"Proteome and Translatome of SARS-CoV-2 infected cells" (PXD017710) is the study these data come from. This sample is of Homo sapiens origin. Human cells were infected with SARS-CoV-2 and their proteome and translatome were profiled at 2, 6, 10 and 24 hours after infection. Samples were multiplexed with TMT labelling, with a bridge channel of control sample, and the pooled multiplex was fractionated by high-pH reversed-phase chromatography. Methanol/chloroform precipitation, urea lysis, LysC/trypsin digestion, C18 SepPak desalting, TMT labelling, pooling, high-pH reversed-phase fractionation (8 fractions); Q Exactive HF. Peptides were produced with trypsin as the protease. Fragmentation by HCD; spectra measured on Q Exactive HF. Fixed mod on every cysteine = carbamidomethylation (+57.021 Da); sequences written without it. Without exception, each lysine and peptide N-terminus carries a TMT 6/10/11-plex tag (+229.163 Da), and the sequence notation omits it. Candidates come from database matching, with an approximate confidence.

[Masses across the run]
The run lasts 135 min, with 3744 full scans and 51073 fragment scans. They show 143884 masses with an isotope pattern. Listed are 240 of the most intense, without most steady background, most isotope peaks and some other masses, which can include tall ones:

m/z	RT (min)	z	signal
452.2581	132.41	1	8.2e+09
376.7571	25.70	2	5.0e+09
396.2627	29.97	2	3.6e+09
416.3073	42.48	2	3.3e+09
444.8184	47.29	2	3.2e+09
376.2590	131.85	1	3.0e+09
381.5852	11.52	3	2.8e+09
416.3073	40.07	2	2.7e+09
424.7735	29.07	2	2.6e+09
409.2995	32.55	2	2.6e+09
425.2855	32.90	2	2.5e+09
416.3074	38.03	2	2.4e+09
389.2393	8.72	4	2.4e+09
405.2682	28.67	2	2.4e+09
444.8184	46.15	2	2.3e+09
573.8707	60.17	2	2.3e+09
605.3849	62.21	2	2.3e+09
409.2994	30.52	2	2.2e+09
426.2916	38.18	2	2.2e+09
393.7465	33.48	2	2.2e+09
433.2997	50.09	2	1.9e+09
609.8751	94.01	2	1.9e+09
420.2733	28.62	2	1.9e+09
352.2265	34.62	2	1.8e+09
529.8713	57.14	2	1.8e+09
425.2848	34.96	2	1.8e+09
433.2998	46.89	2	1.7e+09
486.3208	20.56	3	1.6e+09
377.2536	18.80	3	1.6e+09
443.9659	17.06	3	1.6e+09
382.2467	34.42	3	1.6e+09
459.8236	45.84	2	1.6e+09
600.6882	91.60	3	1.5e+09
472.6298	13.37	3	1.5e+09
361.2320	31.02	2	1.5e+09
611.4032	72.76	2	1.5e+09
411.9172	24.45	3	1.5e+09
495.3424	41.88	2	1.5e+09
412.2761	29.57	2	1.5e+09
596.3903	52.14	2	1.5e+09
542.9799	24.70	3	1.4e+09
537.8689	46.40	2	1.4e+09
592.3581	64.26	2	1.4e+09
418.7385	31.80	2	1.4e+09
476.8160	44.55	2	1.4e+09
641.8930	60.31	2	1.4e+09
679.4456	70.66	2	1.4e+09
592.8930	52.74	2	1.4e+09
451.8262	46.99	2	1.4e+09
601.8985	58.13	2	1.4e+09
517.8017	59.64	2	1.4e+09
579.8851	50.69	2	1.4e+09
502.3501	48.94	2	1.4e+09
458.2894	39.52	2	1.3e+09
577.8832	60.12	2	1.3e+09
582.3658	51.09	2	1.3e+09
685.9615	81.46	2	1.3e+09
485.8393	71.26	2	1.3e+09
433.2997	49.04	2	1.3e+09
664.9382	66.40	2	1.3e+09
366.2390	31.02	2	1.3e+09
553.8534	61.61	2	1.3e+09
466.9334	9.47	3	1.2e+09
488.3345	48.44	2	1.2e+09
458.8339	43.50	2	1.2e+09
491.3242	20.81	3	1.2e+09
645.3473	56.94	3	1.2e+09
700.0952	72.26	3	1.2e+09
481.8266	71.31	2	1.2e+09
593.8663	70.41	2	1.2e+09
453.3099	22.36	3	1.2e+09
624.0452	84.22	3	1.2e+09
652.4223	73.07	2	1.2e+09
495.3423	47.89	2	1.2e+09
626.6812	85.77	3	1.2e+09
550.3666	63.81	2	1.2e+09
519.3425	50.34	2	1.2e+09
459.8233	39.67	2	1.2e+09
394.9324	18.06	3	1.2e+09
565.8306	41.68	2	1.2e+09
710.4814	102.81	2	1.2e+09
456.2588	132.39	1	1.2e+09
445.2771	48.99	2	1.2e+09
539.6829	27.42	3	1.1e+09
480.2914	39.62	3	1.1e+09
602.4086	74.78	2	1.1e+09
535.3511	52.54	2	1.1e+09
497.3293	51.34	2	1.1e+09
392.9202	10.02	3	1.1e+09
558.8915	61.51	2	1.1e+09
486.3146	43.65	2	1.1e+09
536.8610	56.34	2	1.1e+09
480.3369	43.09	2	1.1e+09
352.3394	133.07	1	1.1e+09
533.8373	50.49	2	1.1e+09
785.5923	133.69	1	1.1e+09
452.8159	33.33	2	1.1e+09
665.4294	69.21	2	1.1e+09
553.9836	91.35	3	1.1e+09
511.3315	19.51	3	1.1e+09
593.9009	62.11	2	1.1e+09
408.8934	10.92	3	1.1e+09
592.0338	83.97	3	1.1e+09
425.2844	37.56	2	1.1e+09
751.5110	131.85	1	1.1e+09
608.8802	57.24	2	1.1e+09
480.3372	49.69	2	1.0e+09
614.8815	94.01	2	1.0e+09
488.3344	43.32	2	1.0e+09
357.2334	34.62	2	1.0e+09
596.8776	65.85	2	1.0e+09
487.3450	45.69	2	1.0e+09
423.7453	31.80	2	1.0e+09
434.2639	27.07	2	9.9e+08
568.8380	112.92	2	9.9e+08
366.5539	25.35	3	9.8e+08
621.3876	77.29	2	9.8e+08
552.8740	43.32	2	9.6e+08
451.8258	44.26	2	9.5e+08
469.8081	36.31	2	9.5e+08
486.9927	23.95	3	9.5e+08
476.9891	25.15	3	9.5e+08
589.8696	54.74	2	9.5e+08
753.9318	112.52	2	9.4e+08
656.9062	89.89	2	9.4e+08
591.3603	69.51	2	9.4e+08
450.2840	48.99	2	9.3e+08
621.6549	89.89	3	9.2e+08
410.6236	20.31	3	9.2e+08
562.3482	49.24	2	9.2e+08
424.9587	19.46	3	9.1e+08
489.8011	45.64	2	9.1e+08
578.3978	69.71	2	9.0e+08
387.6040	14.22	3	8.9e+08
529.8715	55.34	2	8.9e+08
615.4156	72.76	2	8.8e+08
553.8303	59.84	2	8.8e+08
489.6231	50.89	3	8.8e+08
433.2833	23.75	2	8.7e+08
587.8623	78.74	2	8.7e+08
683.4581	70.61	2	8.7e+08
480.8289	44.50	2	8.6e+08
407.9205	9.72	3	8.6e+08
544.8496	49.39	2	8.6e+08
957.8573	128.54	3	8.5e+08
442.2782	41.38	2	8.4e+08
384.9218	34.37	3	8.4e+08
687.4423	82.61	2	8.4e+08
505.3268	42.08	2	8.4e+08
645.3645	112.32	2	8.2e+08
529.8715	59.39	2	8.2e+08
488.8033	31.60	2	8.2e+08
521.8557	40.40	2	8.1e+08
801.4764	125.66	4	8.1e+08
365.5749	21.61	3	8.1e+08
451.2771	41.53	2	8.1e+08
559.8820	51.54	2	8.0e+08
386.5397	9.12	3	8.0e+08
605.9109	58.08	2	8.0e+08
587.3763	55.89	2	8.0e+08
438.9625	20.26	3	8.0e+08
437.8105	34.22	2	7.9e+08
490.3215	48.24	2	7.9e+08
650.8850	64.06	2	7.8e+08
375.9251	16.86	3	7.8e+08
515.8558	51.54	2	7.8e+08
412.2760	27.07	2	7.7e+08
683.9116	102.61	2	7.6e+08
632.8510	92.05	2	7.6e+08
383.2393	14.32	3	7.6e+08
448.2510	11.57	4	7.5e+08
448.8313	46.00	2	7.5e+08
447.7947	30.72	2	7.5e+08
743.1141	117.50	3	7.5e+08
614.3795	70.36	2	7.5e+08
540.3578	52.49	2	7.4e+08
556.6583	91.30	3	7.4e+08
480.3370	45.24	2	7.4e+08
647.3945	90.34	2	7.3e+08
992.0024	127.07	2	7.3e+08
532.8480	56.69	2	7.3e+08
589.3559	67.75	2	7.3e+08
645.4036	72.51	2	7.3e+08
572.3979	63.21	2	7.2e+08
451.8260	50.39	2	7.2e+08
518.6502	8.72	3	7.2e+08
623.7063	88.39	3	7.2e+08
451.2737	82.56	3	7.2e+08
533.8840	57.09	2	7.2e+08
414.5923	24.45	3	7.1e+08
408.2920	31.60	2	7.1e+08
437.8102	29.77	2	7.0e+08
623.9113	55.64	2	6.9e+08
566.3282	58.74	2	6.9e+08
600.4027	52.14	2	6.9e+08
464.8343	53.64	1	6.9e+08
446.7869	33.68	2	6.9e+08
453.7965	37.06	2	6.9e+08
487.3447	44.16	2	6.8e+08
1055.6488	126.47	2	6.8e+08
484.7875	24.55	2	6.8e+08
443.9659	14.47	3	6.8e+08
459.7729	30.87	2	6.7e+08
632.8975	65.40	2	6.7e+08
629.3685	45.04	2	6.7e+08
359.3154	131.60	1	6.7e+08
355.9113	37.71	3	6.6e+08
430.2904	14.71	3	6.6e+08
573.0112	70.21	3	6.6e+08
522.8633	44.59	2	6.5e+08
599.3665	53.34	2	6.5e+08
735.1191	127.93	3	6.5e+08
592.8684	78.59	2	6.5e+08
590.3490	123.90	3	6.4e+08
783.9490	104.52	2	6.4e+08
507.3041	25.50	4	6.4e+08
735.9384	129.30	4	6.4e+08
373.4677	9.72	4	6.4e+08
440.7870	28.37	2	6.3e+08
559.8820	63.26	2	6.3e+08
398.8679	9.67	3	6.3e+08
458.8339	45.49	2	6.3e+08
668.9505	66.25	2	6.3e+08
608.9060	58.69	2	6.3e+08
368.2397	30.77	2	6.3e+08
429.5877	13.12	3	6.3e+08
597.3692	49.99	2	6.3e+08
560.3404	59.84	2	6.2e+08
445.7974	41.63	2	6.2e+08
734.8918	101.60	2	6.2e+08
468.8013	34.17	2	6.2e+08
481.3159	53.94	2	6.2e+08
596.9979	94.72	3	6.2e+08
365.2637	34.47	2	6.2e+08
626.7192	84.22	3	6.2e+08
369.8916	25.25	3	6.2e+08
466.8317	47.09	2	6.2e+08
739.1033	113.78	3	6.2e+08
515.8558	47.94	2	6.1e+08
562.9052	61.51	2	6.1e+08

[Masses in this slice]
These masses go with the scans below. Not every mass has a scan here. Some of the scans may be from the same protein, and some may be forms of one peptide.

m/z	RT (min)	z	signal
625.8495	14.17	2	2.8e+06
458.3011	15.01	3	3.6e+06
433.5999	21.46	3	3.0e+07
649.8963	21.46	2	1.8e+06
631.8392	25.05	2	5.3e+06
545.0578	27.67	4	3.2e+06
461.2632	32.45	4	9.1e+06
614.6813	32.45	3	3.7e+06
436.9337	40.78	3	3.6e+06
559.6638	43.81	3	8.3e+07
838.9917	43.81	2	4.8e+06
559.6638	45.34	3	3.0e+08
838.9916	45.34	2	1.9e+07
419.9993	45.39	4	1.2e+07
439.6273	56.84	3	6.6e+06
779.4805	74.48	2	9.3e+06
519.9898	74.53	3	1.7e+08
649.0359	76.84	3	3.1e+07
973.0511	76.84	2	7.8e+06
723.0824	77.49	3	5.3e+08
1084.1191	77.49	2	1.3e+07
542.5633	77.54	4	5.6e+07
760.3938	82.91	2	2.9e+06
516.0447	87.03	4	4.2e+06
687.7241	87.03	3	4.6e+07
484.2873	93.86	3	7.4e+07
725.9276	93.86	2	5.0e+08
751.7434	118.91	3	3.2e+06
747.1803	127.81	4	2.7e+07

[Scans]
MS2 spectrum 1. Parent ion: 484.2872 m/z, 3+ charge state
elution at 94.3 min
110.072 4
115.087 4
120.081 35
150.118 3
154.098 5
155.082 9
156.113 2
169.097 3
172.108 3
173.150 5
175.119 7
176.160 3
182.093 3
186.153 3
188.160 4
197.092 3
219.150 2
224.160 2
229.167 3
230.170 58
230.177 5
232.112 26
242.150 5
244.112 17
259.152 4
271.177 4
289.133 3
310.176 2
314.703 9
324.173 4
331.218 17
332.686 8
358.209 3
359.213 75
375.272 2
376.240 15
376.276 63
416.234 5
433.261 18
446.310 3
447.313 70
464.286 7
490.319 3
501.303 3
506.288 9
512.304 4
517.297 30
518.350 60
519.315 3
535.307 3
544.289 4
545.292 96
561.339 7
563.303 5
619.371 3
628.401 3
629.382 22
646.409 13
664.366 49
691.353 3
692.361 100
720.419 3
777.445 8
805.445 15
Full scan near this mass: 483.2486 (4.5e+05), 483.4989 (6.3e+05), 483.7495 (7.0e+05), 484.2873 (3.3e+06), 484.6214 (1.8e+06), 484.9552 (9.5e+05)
Best candidate: EWFLQAAK, near certain, 99%
From: Glucose-6-phosphate isomerase (GPI, P06744)
Fragment assignments:
mz,ion
120.08,immonium F
224.16,y2++
230.17,tag ion
242.15,internal-LQ
331.22,a1
359.21,b1
376.28,y1
447.31,y2
517.30,a2
518.35,y3
545.29,b2
628.40,y4-H2O
629.38,y4-NH3
646.41,y4
664.37,a3
692.36,b3
777.45,a4
805.45,b4

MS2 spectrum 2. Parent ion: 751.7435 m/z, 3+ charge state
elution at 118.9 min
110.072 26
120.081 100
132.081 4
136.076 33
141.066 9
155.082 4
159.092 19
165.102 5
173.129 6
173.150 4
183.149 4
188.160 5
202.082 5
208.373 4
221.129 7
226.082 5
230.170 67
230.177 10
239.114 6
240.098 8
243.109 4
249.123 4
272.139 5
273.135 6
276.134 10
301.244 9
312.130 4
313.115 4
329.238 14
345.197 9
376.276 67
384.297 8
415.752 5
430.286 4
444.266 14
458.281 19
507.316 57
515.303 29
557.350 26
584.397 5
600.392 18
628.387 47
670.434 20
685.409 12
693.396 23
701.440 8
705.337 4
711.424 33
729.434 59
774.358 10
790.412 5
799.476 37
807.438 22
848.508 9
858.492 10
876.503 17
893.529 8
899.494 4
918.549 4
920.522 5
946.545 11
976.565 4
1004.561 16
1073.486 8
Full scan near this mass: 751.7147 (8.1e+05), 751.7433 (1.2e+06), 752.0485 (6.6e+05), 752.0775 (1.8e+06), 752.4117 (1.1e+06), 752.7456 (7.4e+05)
Best candidate: VEGLTFQQNSLNWMK, near certain, 99%
From: Angiotensinogen (AGT, P01019)
Fragment assignments:
mz,ion
120.08,immonium F
159.09,immonium W
202.08,internal-NS
221.13,internal-TF-CO
230.17,tag ion
243.11,internal-QN
249.12,internal-TF
276.13,internal-FQ
301.24,a1
329.24,b1
376.28,y1
430.29,a2
458.28,b2
507.32,y2
515.30,b3
600.39,a4
628.39,b4
693.40,y3
701.44,a5
711.42,b5-H2O
729.43,b5
790.41,y4-NH3
807.44,y4
848.51,a6
858.49,b6-H2O
876.50,b6
920.52,y5
976.57,a7
1004.56,b7

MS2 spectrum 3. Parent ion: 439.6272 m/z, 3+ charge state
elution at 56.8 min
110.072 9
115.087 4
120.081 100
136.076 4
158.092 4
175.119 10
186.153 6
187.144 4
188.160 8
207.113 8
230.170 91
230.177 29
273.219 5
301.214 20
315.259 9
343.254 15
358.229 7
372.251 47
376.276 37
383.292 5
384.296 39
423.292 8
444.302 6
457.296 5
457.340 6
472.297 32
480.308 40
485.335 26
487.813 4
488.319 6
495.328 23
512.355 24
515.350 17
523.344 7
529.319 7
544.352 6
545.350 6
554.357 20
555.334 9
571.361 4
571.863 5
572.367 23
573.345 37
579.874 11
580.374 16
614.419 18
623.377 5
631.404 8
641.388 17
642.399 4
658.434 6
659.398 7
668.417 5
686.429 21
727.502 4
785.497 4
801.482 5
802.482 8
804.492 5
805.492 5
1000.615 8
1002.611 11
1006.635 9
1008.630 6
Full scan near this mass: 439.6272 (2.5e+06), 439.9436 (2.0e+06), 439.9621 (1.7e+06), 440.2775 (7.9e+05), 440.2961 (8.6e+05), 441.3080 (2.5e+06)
Best candidate: LETLVRK, very likely, 95%
From: Nuclear mitotic apparatus protein 1 (NUMA1, Q14980)
Fragment assignments:
mz,ion
230.17,tag ion
315.26,a1
343.25,b1
376.28,y1
423.29,y5++
444.30,a2
472.30,b2
487.81,y6++
515.35,y2-NH3
545.35,a3
555.33,b3-H2O
573.35,b3
614.42,y3-NH3
658.43,a4
668.42,b4-H2O
686.43,b4
727.50,y4-NH3
785.50,b5

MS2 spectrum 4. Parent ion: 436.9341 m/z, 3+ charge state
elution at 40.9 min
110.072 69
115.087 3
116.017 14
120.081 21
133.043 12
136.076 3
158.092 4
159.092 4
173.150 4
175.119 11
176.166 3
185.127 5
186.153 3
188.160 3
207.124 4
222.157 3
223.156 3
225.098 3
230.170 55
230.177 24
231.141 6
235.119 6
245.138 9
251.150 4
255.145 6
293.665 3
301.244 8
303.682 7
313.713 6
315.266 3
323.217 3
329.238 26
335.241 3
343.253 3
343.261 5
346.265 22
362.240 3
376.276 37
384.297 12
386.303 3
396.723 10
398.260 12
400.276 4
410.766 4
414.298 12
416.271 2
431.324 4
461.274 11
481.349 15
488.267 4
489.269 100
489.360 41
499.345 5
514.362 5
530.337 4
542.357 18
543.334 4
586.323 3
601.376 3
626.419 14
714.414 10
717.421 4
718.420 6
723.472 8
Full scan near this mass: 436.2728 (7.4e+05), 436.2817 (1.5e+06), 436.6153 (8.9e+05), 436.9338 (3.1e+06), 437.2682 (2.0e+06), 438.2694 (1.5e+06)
Best candidate: VCPPHLK, near certain, 99%
From: Nuclear mitotic apparatus protein 1 (NUMA1, Q14980)
Fragment assignments:
mz,ion
110.07,immonium H
133.04,immonium C(cam)
207.12,internal-PH-CO
223.16,internal-HL-CO
230.17,tag ion
235.12,internal-PH
251.15,internal-HL
301.24,a1
313.71,y3++
329.24,b1
362.24,y4++
376.28,y1
410.77,y5++
461.27,a2
489.27,b2
489.36,y2
586.32,b3
626.42,y3
723.47,y4

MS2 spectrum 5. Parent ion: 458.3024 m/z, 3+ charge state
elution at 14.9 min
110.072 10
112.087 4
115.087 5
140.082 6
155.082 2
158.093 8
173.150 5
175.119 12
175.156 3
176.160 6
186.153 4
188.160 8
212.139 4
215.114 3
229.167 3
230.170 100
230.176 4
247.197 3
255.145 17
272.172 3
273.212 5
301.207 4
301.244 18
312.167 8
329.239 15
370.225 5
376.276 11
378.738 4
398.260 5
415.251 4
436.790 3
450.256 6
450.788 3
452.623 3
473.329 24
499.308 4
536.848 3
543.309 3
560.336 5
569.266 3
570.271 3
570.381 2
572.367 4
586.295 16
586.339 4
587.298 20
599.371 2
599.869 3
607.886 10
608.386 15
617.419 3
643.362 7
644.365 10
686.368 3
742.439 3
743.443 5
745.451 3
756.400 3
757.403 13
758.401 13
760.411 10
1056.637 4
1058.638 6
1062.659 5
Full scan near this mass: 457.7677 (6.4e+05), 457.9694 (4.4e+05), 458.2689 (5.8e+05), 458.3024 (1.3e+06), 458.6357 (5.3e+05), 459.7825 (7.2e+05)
Best candidate: ANAGKPK, very likely, 90%
From: Angiotensinogen (AGT, P01019)
Fragment assignments:
mz,ion
230.17,tag ion
273.21,a1
301.21,b1
376.28,y1
415.25,b2
450.79,b5++
452.62,prec-NH3+++
473.33,y2
536.85,y6++
543.31,b4

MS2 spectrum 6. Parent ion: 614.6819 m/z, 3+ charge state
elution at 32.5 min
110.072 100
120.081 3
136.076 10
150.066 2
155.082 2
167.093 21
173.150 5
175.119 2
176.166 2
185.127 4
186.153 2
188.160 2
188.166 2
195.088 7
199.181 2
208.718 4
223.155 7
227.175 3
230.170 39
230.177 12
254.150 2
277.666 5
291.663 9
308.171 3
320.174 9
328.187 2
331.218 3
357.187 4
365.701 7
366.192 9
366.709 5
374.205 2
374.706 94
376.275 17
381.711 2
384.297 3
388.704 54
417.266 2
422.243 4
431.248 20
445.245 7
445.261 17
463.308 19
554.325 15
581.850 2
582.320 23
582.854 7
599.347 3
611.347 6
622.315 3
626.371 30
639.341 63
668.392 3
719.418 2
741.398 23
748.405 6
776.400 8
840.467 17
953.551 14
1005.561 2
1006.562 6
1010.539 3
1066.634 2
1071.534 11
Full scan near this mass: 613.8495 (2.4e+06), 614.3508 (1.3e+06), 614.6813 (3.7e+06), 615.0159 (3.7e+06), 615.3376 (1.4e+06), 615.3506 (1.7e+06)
Best candidate: TNHGHILVDYSK, near certain, 99%
From: Glucose-6-phosphate isomerase (GPI, P06744)
Fragment assignments:
mz,ion
110.07,immonium H
136.08,immonium Y
167.09,internal-HG-CO
195.09,internal-HG
199.18,internal-IL-CO
223.16,y2-H2O++
227.18,internal-IL
230.17,tag ion
291.66,b3++
308.17,internal-GHI
320.17,b4++
328.19,internal-LVD
331.22,b1
376.28,y1
388.70,b5++
417.27,a2
445.25,b6++
445.26,b2
463.31,y2
554.33,a3
582.32,b3
611.35,a4
622.32,b4-NH3
626.37,y3
639.34,b4
741.40,y4
748.41,a5
776.40,b5
840.47,y5
953.55,y6
1066.63,y7

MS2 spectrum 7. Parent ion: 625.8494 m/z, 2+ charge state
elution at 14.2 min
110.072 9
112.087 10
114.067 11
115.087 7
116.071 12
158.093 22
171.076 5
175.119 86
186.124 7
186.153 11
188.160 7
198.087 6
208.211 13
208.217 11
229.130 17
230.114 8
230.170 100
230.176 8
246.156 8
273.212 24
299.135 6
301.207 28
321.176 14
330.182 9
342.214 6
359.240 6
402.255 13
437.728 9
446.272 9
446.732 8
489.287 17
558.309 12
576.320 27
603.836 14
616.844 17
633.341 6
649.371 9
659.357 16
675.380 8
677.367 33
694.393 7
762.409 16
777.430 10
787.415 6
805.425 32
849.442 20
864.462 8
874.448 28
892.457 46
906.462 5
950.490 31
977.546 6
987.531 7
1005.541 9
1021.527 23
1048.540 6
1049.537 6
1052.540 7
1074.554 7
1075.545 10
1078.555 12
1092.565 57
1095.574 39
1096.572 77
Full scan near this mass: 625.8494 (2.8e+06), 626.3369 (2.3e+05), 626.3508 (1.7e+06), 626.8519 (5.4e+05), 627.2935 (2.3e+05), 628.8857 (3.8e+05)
Best candidate: ATSSTQSLAR, near certain, 99%
From: Nuclear mitotic apparatus protein 1 (NUMA1, Q14980)
Fragment assignments:
mz,ion
112.09,immonium R-NH3
158.09,y1-NH3
175.12,y1
229.13,y2-NH3
230.11,internal-TQ
230.17,tag ion
246.16,y2
273.21,a1
301.21,b1
342.21,y3-NH3
359.24,y3
402.26,b2
446.27,y4
489.29,b3
558.31,b4-H2O
576.32,b4
616.84,prec-H2O++
649.37,a5
659.36,b5-H2O
675.38,y6
677.37,b5
762.41,y7
777.43,a6
787.42,b6-H2O
805.43,b6
849.44,y8
864.46,a7
874.45,b7-H2O
892.46,b7
950.49,y9
977.55,a8
987.53,b8-H2O
1005.54,b8

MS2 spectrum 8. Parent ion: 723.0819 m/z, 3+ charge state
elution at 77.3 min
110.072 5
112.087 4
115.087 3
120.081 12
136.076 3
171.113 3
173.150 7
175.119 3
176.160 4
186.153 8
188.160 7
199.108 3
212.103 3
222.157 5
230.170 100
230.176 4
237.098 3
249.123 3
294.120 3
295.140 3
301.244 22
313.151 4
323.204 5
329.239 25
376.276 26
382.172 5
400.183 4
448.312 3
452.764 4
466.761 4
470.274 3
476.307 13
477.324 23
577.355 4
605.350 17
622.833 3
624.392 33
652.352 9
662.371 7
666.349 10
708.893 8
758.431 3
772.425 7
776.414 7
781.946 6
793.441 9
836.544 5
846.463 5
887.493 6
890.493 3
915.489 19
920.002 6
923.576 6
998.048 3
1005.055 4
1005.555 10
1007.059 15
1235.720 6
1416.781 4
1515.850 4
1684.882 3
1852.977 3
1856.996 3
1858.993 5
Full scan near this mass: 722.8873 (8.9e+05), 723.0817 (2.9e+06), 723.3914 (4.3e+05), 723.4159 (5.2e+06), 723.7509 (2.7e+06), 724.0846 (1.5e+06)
Best candidate: VFEGNRPTNSIVFTK, near certain, 99%
From: Glucose-6-phosphate isomerase (GPI, P06744)
Fragment assignments:
mz,ion
112.09,immonium R-NH3
120.08,immonium F
171.11,internal-PT-CO
199.11,internal-PT
230.17,tag ion
249.12,internal-FT
295.14,internal-PTN-H2O
301.24,a1
313.15,internal-PTN
329.24,b1
376.28,y1
400.18,internal-PTNS
448.31,a2
466.76,b6++
476.31,b2
477.32,y2
577.36,a3
605.35,b3
622.83,b9++
624.39,y3
662.37,b4
666.35,b10++
772.43,b12++
776.41,b5
781.95,y12++
836.54,y5
846.46,y13++
915.49,b6-NH3
920.00,y14++
923.58,y6
1235.72,y9

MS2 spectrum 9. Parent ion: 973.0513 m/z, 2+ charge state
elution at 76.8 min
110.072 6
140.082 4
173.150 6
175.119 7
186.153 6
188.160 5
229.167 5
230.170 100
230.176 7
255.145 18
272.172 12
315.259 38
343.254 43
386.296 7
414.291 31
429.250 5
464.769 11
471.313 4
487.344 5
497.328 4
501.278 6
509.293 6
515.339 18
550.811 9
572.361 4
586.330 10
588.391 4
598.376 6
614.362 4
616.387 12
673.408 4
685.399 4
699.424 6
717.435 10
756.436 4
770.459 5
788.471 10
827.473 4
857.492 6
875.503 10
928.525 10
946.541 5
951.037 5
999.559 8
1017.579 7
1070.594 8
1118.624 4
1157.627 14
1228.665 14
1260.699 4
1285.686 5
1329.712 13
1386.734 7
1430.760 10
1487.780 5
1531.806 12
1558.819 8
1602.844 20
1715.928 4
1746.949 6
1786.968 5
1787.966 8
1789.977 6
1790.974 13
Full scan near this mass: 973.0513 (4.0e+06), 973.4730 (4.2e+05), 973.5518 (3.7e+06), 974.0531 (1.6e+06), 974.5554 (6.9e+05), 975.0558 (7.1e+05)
Best candidate: IATTTASAATAAAIGATPR, near certain, 99%
From: Nuclear mitotic apparatus protein 1 (NUMA1, Q14980)
Fragment assignments:
mz,ion
175.12,y1
230.17,tag ion
255.15,y2-NH3
272.17,y2
315.26,a1
343.25,b1
386.30,a2
414.29,b2
464.77,y10++
487.34,a3
497.33,b3-H2O
501.28,y5
515.34,b3
588.39,a4
598.38,b4-H2O
614.36,y6
616.39,b4
685.40,y7
699.42,b5-H2O
717.44,b5
756.44,y8
770.46,b6-H2O
788.47,b6
827.47,y9
857.49,b7-H2O
875.50,b7
928.53,y10
946.54,b8
999.56,y11
1017.58,b9
1070.59,y12
1118.62,b10
1157.63,y13
1228.67,y14
1260.70,b12
1329.71,y15
1430.76,y16
1531.81,y17
1602.84,y18

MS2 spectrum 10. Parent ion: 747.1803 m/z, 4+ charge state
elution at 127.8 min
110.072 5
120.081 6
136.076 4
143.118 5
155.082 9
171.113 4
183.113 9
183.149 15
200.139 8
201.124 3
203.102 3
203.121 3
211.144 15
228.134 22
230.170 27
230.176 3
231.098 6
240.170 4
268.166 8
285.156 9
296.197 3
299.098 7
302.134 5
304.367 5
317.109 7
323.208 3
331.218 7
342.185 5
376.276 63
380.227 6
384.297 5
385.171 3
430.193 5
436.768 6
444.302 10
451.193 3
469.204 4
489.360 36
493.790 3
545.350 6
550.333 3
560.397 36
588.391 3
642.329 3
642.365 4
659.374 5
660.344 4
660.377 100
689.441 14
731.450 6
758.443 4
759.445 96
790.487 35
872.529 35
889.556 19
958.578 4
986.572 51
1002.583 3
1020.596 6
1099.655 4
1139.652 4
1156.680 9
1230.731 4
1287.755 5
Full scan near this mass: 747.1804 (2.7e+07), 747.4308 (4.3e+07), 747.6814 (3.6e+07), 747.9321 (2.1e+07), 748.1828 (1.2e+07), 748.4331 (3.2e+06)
Best candidate: TITDVINIGIGGSDLGPLMVTEALK, near certain, 99%
From: Glucose-6-phosphate isomerase (GPI, P06744)
Fragment assignments:
mz,ion
143.12,internal-IG-CO
155.08,internal-GP
171.11,internal-IG
183.11,internal-VT-H2O
183.15,internal-PL-CO
200.14,internal-IN-CO
201.12,internal-VT
203.10,internal-TE-CO
211.14,internal-PL
228.13,internal-IN
230.17,tag ion
231.10,internal-TE
268.17,internal-LGP
285.16,internal-NIG
302.13,internal-TEA
317.11,internal-GGSD
331.22,b1
342.19,internal-PLM
376.28,y1
436.77,y6-NH3++
444.30,b2
489.36,y2
545.35,b3
560.40,y3
642.37,b4-H2O
660.38,b4
689.44,y4
731.45,a5
758.44,y12++
759.45,b5
790.49,y5
872.53,b6
889.56,y6
958.58,a7
986.57,b7
1002.58,y7-H2O
1020.60,y7
1099.66,b8
1139.65,b9-NH3
1156.68,b9
1230.73,y9
1287.76,y10

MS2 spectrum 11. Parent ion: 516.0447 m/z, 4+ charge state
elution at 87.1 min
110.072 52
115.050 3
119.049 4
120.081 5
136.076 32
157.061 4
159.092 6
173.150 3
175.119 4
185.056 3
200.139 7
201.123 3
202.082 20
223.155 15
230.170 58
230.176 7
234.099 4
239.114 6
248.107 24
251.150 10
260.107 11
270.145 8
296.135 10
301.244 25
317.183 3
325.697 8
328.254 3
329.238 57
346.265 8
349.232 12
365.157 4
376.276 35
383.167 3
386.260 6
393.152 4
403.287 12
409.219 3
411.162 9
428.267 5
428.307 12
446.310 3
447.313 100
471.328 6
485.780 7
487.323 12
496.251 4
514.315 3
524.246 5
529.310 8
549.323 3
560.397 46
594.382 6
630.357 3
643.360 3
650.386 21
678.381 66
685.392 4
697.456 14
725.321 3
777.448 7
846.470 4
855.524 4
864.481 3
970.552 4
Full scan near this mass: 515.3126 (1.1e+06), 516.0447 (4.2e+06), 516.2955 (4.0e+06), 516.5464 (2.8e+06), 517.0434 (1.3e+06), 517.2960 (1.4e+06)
Best candidate: VWYVSNIDGTHIAK, near certain, 99%
From: Glucose-6-phosphate isomerase (GPI, P06744)
Fragment assignments:
mz,ion
110.07,immonium H
136.08,immonium Y
159.09,immonium W
202.08,internal-SN
223.16,internal-HI-CO
230.17,tag ion
239.11,internal-TH
251.15,internal-HI
296.14,internal-GTH
301.24,a1
329.24,b1
349.23,y4++
376.28,y1
409.22,internal-GTHI
411.16,internal-DGTH
428.27,y6++
447.31,y2
485.78,y7++
487.32,a2
560.40,y3
650.39,a3
678.38,b3
697.46,y4
777.45,b4
846.47,b5-H2O
855.52,y6
864.48,b5
970.55,y7

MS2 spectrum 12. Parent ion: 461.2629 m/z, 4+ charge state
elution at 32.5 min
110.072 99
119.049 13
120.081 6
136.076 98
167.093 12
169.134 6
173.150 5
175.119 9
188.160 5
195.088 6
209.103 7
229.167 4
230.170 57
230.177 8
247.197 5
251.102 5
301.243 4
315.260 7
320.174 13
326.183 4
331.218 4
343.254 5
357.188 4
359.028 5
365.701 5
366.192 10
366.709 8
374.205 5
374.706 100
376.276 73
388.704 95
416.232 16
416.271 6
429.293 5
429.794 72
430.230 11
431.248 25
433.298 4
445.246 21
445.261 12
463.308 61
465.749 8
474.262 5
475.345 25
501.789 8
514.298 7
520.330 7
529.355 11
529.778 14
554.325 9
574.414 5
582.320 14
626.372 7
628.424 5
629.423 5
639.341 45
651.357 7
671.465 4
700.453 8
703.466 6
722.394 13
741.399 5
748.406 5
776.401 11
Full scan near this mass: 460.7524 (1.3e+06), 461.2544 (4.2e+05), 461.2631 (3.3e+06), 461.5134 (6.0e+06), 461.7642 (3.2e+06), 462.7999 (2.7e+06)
Same neutral mass as scan 6, at another charge and at about the same time. The peaks in common include that scan's b4++, b5, b5++, b6++, y1, y2, y3 and y4.
Best candidate: TNHGHILVDYSK, near certain, 99%
From: Glucose-6-phosphate isomerase (GPI, P06744)
Fragment assignments:
mz,ion
110.07,immonium H
136.08,immonium Y
167.09,internal-HG-CO
195.09,internal-HG
230.17,tag ion
251.10,internal-YS
320.17,b4++
331.22,b1
376.28,y1
388.70,b5++
445.25,b6++
445.26,b2
463.31,y2
501.79,b7++
554.33,a3
582.32,b3
626.37,y3
639.34,b4
741.40,y4
748.41,a5
776.40,b5

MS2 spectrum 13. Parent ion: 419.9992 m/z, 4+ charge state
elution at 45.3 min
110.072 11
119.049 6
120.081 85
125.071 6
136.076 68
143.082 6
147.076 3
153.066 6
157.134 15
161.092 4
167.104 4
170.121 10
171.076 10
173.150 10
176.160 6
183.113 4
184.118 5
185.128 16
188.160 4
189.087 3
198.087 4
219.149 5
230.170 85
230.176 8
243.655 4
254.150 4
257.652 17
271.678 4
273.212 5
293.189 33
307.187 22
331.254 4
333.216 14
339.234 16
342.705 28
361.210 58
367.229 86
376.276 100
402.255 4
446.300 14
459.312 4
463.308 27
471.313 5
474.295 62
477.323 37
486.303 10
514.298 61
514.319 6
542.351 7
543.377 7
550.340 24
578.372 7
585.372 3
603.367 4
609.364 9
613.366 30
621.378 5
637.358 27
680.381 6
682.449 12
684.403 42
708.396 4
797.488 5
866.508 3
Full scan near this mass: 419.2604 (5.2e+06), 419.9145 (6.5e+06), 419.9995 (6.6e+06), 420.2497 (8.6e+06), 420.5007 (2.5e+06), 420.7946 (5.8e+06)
Best candidate: HFVALSTNTTK, near certain, 99%
From: Glucose-6-phosphate isomerase (GPI, P06744)
Fragment assignments:
mz,ion
110.07,immonium H
120.08,immonium F
157.13,internal-AL-CO
161.09,internal-ST-CO
171.08,internal-ST-H2O
184.12,b1++
185.13,internal-AL
189.09,internal-ST
230.17,tag ion
257.65,b2++
307.19,b3++
339.23,a1
342.71,b4++
367.23,b1
376.28,y1
459.31,y2-H2O
477.32,y2
486.30,a2
514.30,b2
578.37,y3
585.37,a3
613.37,b3
684.40,b4
797.49,b5
866.51,b6-H2O
Probably mixed in: MIYASSK (3+), giving y2 463.31, b2 474.30, y3 550.34, y4 621.38, b3 637.36, b4 708.40

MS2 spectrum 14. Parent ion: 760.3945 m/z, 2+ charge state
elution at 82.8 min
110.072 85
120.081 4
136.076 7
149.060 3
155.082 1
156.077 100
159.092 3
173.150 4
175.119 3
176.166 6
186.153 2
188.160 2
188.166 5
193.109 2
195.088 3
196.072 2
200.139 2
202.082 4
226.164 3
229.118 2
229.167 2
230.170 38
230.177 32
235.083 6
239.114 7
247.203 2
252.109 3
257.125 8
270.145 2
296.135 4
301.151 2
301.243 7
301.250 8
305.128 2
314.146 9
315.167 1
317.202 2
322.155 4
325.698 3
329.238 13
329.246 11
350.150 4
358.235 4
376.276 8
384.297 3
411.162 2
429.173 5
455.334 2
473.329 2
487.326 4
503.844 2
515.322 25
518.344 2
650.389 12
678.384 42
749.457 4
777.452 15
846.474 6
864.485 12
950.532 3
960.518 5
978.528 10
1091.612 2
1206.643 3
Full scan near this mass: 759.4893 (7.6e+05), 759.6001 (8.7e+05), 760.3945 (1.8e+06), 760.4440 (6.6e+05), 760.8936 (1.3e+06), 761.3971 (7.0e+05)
Against scan 11, the neutral mass is about 541.38 Da lighter. Shared peaks include scan 11's b1, b3, b4 and b5. Moved by the same mass: that scan's y4 to 156.08 (y1 here), y6 to 314.15 (y3 here), y7 to 429.17 (y4 here).
Best candidate: VWYVSNIDGTH, near certain, 99%
From: Glucose-6-phosphate isomerase (GPI, P06744)
Fragment assignments:
mz,ion
110.07,immonium H
136.08,immonium Y
156.08,y1
159.09,immonium W
202.08,internal-SN
229.12,internal-ID
230.17,tag ion
239.11,y2-H2O
257.13,y2
296.14,y3-H2O
301.15,internal-VSN
301.24,a1
314.15,y3
315.17,internal-SNI
322.16,internal-WY-CO
329.24,b1
350.15,internal-WY
411.16,y4-H2O
429.17,y4
487.33,a2
515.32,b2
650.39,a3
678.38,b3
749.46,a4
777.45,b4
846.47,b5-H2O
864.49,b5
950.53,a6
960.52,b6-H2O
978.53,b6
1091.61,b7
1206.64,b8

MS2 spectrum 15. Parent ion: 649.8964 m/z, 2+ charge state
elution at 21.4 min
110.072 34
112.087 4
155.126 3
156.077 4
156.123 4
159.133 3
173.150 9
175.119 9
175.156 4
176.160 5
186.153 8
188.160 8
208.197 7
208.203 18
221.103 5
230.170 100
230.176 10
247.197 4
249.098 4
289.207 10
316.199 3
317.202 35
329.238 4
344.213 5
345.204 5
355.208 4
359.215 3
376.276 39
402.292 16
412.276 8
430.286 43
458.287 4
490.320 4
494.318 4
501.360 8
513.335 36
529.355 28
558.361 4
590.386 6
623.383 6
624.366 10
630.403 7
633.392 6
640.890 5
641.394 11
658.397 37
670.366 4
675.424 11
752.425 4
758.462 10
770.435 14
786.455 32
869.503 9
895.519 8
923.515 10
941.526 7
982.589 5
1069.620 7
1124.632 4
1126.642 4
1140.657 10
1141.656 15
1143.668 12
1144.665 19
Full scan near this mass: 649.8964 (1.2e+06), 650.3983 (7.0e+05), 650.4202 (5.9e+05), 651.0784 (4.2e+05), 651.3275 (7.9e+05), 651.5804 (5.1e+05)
Best candidate: SLVEQHK, near certain, 99%
From: Nuclear mitotic apparatus protein 1 (NUMA1, Q14980)
Fragment assignments:
mz,ion
110.07,immonium H
230.17,tag ion
289.21,a1
317.20,b1
376.28,y1
402.29,a2
412.28,b2-H2O
430.29,b2
501.36,a3
513.34,y2
529.36,b3
623.38,y3-H2O
624.37,y3-NH3
630.40,a4
640.89,prec-H2O++
641.39,y3
658.40,b4
752.43,y4-H2O
758.46,a5
770.44,y4
786.46,b5
869.50,y5
895.52,a6
923.52,b6
982.59,y6

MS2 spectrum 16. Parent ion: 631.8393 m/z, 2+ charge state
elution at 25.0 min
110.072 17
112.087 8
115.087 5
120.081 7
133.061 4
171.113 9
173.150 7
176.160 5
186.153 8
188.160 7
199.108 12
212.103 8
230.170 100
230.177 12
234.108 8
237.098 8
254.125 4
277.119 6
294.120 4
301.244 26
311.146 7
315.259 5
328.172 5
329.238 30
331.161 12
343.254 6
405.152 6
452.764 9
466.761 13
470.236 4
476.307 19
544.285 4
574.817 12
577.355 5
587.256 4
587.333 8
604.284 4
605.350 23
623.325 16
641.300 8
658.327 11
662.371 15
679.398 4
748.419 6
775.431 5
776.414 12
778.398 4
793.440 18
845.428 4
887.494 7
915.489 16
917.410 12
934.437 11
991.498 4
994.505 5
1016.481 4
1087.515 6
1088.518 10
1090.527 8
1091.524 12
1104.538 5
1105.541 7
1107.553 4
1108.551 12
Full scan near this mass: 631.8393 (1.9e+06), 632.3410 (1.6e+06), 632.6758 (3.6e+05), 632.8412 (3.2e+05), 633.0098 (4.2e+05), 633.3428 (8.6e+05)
Relative to scan 8, the neutral mass is about 904.56 Da lighter. The peaks in common include that scan's b1, b2, b3, b4, b5 and b6++. Shifted by that mass: scan 8's y9 to 331.16 (y3 here).
Best candidate: VFEGNRPTN, near certain, 99%
From: Glucose-6-phosphate isomerase (GPI, P06744)
Fragment assignments:
mz,ion
112.09,immonium R-NH3
120.08,immonium F
133.06,y1
230.17,tag ion
234.11,y2
301.24,a1
328.17,internal-GNR
329.24,b1
331.16,y3
466.76,b6++
470.24,y4-NH3
476.31,b2
577.36,a3
605.35,b3
623.33,prec-NH3++
641.30,y6-NH3
658.33,y6
662.37,b4
748.42,a5
776.41,b5
915.49,b6-NH3
917.41,y8-NH3
934.44,y8

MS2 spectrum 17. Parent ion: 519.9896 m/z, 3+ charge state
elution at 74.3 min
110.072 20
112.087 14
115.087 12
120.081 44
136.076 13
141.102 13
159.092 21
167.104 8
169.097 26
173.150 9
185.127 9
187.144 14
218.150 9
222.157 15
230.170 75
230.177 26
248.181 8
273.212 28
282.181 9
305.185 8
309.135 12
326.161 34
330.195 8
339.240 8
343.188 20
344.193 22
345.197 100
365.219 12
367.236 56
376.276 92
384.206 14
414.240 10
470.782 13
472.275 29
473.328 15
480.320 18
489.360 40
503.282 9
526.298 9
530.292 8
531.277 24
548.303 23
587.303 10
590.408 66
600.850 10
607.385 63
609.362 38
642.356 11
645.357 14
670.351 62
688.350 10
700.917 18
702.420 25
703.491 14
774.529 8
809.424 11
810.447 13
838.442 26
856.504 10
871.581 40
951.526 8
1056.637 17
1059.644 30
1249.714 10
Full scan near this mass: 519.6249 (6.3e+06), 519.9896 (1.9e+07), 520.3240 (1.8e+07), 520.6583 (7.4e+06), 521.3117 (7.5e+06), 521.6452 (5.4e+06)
Best candidate: DWRPAITIK, near certain, 99%
From: SUMO-conjugating enzyme UBC9 (UBE2I, P63279)
Fragment assignments:
mz,ion
112.09,immonium R-NH3
141.10,internal-PA-CO
159.09,immonium W
169.10,internal-PA
185.13,internal-AI
230.17,tag ion
282.18,internal-PAI
343.19,internal-WR
344.19,b3++
345.20,b1
376.28,y1
384.21,b4-NH3++
489.36,y2
503.28,a2
526.30,b7-H2O++
531.28,b2
590.41,y3
607.39,y8++
670.35,b3-NH3
703.49,y4
774.53,y5
838.44,b5-NH3
871.58,y6
951.53,b6-NH3

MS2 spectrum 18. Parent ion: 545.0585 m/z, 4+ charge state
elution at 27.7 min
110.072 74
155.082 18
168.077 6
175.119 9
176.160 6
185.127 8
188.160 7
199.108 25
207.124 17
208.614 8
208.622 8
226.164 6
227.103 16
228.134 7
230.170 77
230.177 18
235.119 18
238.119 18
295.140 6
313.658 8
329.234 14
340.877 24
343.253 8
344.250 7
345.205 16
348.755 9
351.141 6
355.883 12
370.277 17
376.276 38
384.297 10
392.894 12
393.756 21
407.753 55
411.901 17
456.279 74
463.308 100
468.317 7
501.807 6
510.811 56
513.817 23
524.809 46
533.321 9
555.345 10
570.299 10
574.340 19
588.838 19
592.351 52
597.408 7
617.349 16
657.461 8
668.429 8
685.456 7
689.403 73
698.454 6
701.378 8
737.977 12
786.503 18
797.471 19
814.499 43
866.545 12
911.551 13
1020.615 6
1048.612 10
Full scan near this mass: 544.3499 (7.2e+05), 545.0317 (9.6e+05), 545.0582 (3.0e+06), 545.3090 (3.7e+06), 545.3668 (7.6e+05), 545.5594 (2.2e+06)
Best candidate: RVSLEPHQGPGTPESK, near certain, 99%
From: Nuclear mitotic apparatus protein 1 (NUMA1, Q14980)
Fragment assignments:
mz,ion
110.07,immonium H
155.08,internal-GP
199.11,internal-TP
207.12,internal-PH-CO
227.10,internal-EP
230.17,tag ion
235.12,internal-PH
345.21,y4++
376.28,y1
392.89,b8+++
407.75,b5++
411.90,b9+++
456.28,b6++
463.31,y2
468.32,b2-NH3
524.81,b7++
555.35,b3-NH3
574.34,y3-H2O
588.84,b8++
592.35,y3
617.35,b9++
657.46,a4
668.43,b4-NH3
685.46,b4
689.40,y4
786.50,a5
797.47,b5-NH3
814.50,b5
911.55,b6
1020.62,a7
1048.61,b7

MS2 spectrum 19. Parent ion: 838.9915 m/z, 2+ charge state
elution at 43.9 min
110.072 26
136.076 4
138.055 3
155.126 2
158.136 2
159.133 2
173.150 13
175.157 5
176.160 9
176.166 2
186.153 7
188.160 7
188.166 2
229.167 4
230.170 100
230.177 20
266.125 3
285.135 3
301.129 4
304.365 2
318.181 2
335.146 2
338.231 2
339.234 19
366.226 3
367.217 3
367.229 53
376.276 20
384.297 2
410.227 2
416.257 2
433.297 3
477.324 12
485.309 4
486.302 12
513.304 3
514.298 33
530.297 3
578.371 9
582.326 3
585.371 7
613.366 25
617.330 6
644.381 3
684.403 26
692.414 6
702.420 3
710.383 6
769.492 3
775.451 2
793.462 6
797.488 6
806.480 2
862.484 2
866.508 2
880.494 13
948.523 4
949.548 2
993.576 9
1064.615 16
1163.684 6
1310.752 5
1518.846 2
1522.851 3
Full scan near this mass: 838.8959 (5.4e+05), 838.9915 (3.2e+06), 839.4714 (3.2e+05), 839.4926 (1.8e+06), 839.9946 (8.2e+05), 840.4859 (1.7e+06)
The same neutral mass as scan 13, in a different charge state. Recurring here: scan 13's b1, b2, b3, b4, b5, y1, y2 and y3.
Best candidate: HFVALSTNTTK, near certain, 99%
From: Glucose-6-phosphate isomerase (GPI, P06744)
Fragment assignments:
mz,ion
110.07,immonium H
230.17,tag ion
318.18,internal-FVA
339.23,a1
367.23,b1
376.28,y1
477.32,y2
486.30,a2
514.30,b2
578.37,y3
585.37,a3
613.37,b3
684.40,b4
692.41,y4
769.49,a5
775.45,y5-H2O
793.46,y5
797.49,b5
862.48,y6-H2O
866.51,b6-H2O
880.49,y6
993.58,y7
1064.62,y8
1163.68,y9
1310.75,y10

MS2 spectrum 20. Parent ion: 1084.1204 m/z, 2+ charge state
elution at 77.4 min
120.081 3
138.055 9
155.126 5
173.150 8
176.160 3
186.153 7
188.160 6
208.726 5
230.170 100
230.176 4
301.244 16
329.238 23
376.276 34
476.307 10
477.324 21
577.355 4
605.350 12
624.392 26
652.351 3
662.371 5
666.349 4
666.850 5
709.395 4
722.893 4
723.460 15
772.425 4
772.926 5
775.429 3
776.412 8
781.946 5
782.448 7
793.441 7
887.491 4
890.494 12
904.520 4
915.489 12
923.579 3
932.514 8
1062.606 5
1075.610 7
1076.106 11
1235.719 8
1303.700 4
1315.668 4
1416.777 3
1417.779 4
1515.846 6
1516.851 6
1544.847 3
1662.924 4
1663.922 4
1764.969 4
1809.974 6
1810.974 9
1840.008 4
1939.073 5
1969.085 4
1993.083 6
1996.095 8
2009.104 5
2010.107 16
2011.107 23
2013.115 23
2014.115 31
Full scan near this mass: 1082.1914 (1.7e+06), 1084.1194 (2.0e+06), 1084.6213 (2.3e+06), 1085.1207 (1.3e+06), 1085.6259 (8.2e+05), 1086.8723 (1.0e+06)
Same neutral mass as scan 8, in a different charge state and at about the same time. Recurring here: that scan's b10++, b12++, y1, y2, y3, y6, y9 and y12++.
Best candidate: VFEGNRPTNSIVFTK, near certain, 99%
From: Glucose-6-phosphate isomerase (GPI, P06744)
Fragment assignments:
mz,ion
120.08,immonium F
230.17,tag ion
301.24,a1
329.24,b1
376.28,y1
476.31,b2
477.32,y2
577.36,a3
605.35,b3
624.39,y3
662.37,b4
666.35,b10++
666.85,b10++ M+1
722.89,b11++
723.46,y4
772.43,b12++
772.93,b12++ M+1
776.41,b5
781.95,y12++
782.45,y12++ M+1
904.52,a6
915.49,b6-NH3
923.58,y6
932.51,b6
1075.61,prec-NH3++
1076.11,prec-NH3++ M+1
1235.72,y9

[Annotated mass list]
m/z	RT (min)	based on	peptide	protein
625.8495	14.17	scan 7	ATSSTQSLAR	NUMA1
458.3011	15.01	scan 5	ANAGKPK	AGT
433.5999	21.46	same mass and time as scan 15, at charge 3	SLVEQHK	NUMA1
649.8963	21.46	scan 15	SLVEQHK	NUMA1
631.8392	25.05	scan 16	VFEGNRPTN	GPI
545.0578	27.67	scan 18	RVSLEPHQGPGTPESK	NUMA1
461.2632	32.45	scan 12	TNHGHILVDYSK	GPI
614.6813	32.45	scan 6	TNHGHILVDYSK	GPI
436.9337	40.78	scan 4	VCPPHLK	NUMA1
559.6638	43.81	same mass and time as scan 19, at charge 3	HFVALSTNTTK	GPI
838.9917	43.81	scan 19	HFVALSTNTTK	GPI
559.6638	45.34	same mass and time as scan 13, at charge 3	HFVALSTNTTK	GPI
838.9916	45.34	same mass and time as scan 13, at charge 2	HFVALSTNTTK	GPI
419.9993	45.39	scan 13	HFVALSTNTTK	GPI
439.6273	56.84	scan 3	LETLVRK	NUMA1
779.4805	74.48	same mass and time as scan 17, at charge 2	DWRPAITIK	UBE2I
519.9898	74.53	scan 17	DWRPAITIK	UBE2I
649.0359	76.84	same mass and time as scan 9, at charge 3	IATTTASAATAAAIGATPR	NUMA1
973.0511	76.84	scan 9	IATTTASAATAAAIGATPR	NUMA1
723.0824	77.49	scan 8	VFEGNRPTNSIVFTK	GPI
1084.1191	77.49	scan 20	VFEGNRPTNSIVFTK	GPI
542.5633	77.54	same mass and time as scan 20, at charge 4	VFEGNRPTNSIVFTK	GPI
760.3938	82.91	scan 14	VWYVSNIDGTH	GPI
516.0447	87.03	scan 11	VWYVSNIDGTHIAK	GPI
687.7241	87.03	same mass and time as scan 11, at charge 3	VWYVSNIDGTHIAK	GPI
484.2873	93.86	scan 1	EWFLQAAK	GPI
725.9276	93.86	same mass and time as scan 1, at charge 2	EWFLQAAK	GPI
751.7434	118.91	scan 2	VEGLTFQQNSLNWMK	AGT
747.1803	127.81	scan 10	TITDVINIGIGGSDLGPLMVTEALK	GPI

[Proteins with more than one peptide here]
- Scans 1, 6, 8, 10, 11, 12, 13, 14, 16, 19 and 20: 8 peptides of Glucose-6-phosphate isomerase (GPI, P06744). These scans cover residues 46-57, 148-172, 181-194, 227-234, 242-252 and 467-481 of its 558 residues.
- Scans 2 and 5: 2 peptides of Angiotensinogen (AGT, P01019). These scans cover residues 48-54 and 347-361 of its 476 residues.
- Scans 3, 4, 7, 9, 15 and 18: 6 peptides of Nuclear mitotic apparatus protein 1 (NUMA1, Q14980). These scans cover residues 745-751, 919-925, 1850-1859, 1929-1935, 1989-2004 and 2090-2108 of its 2115 residues.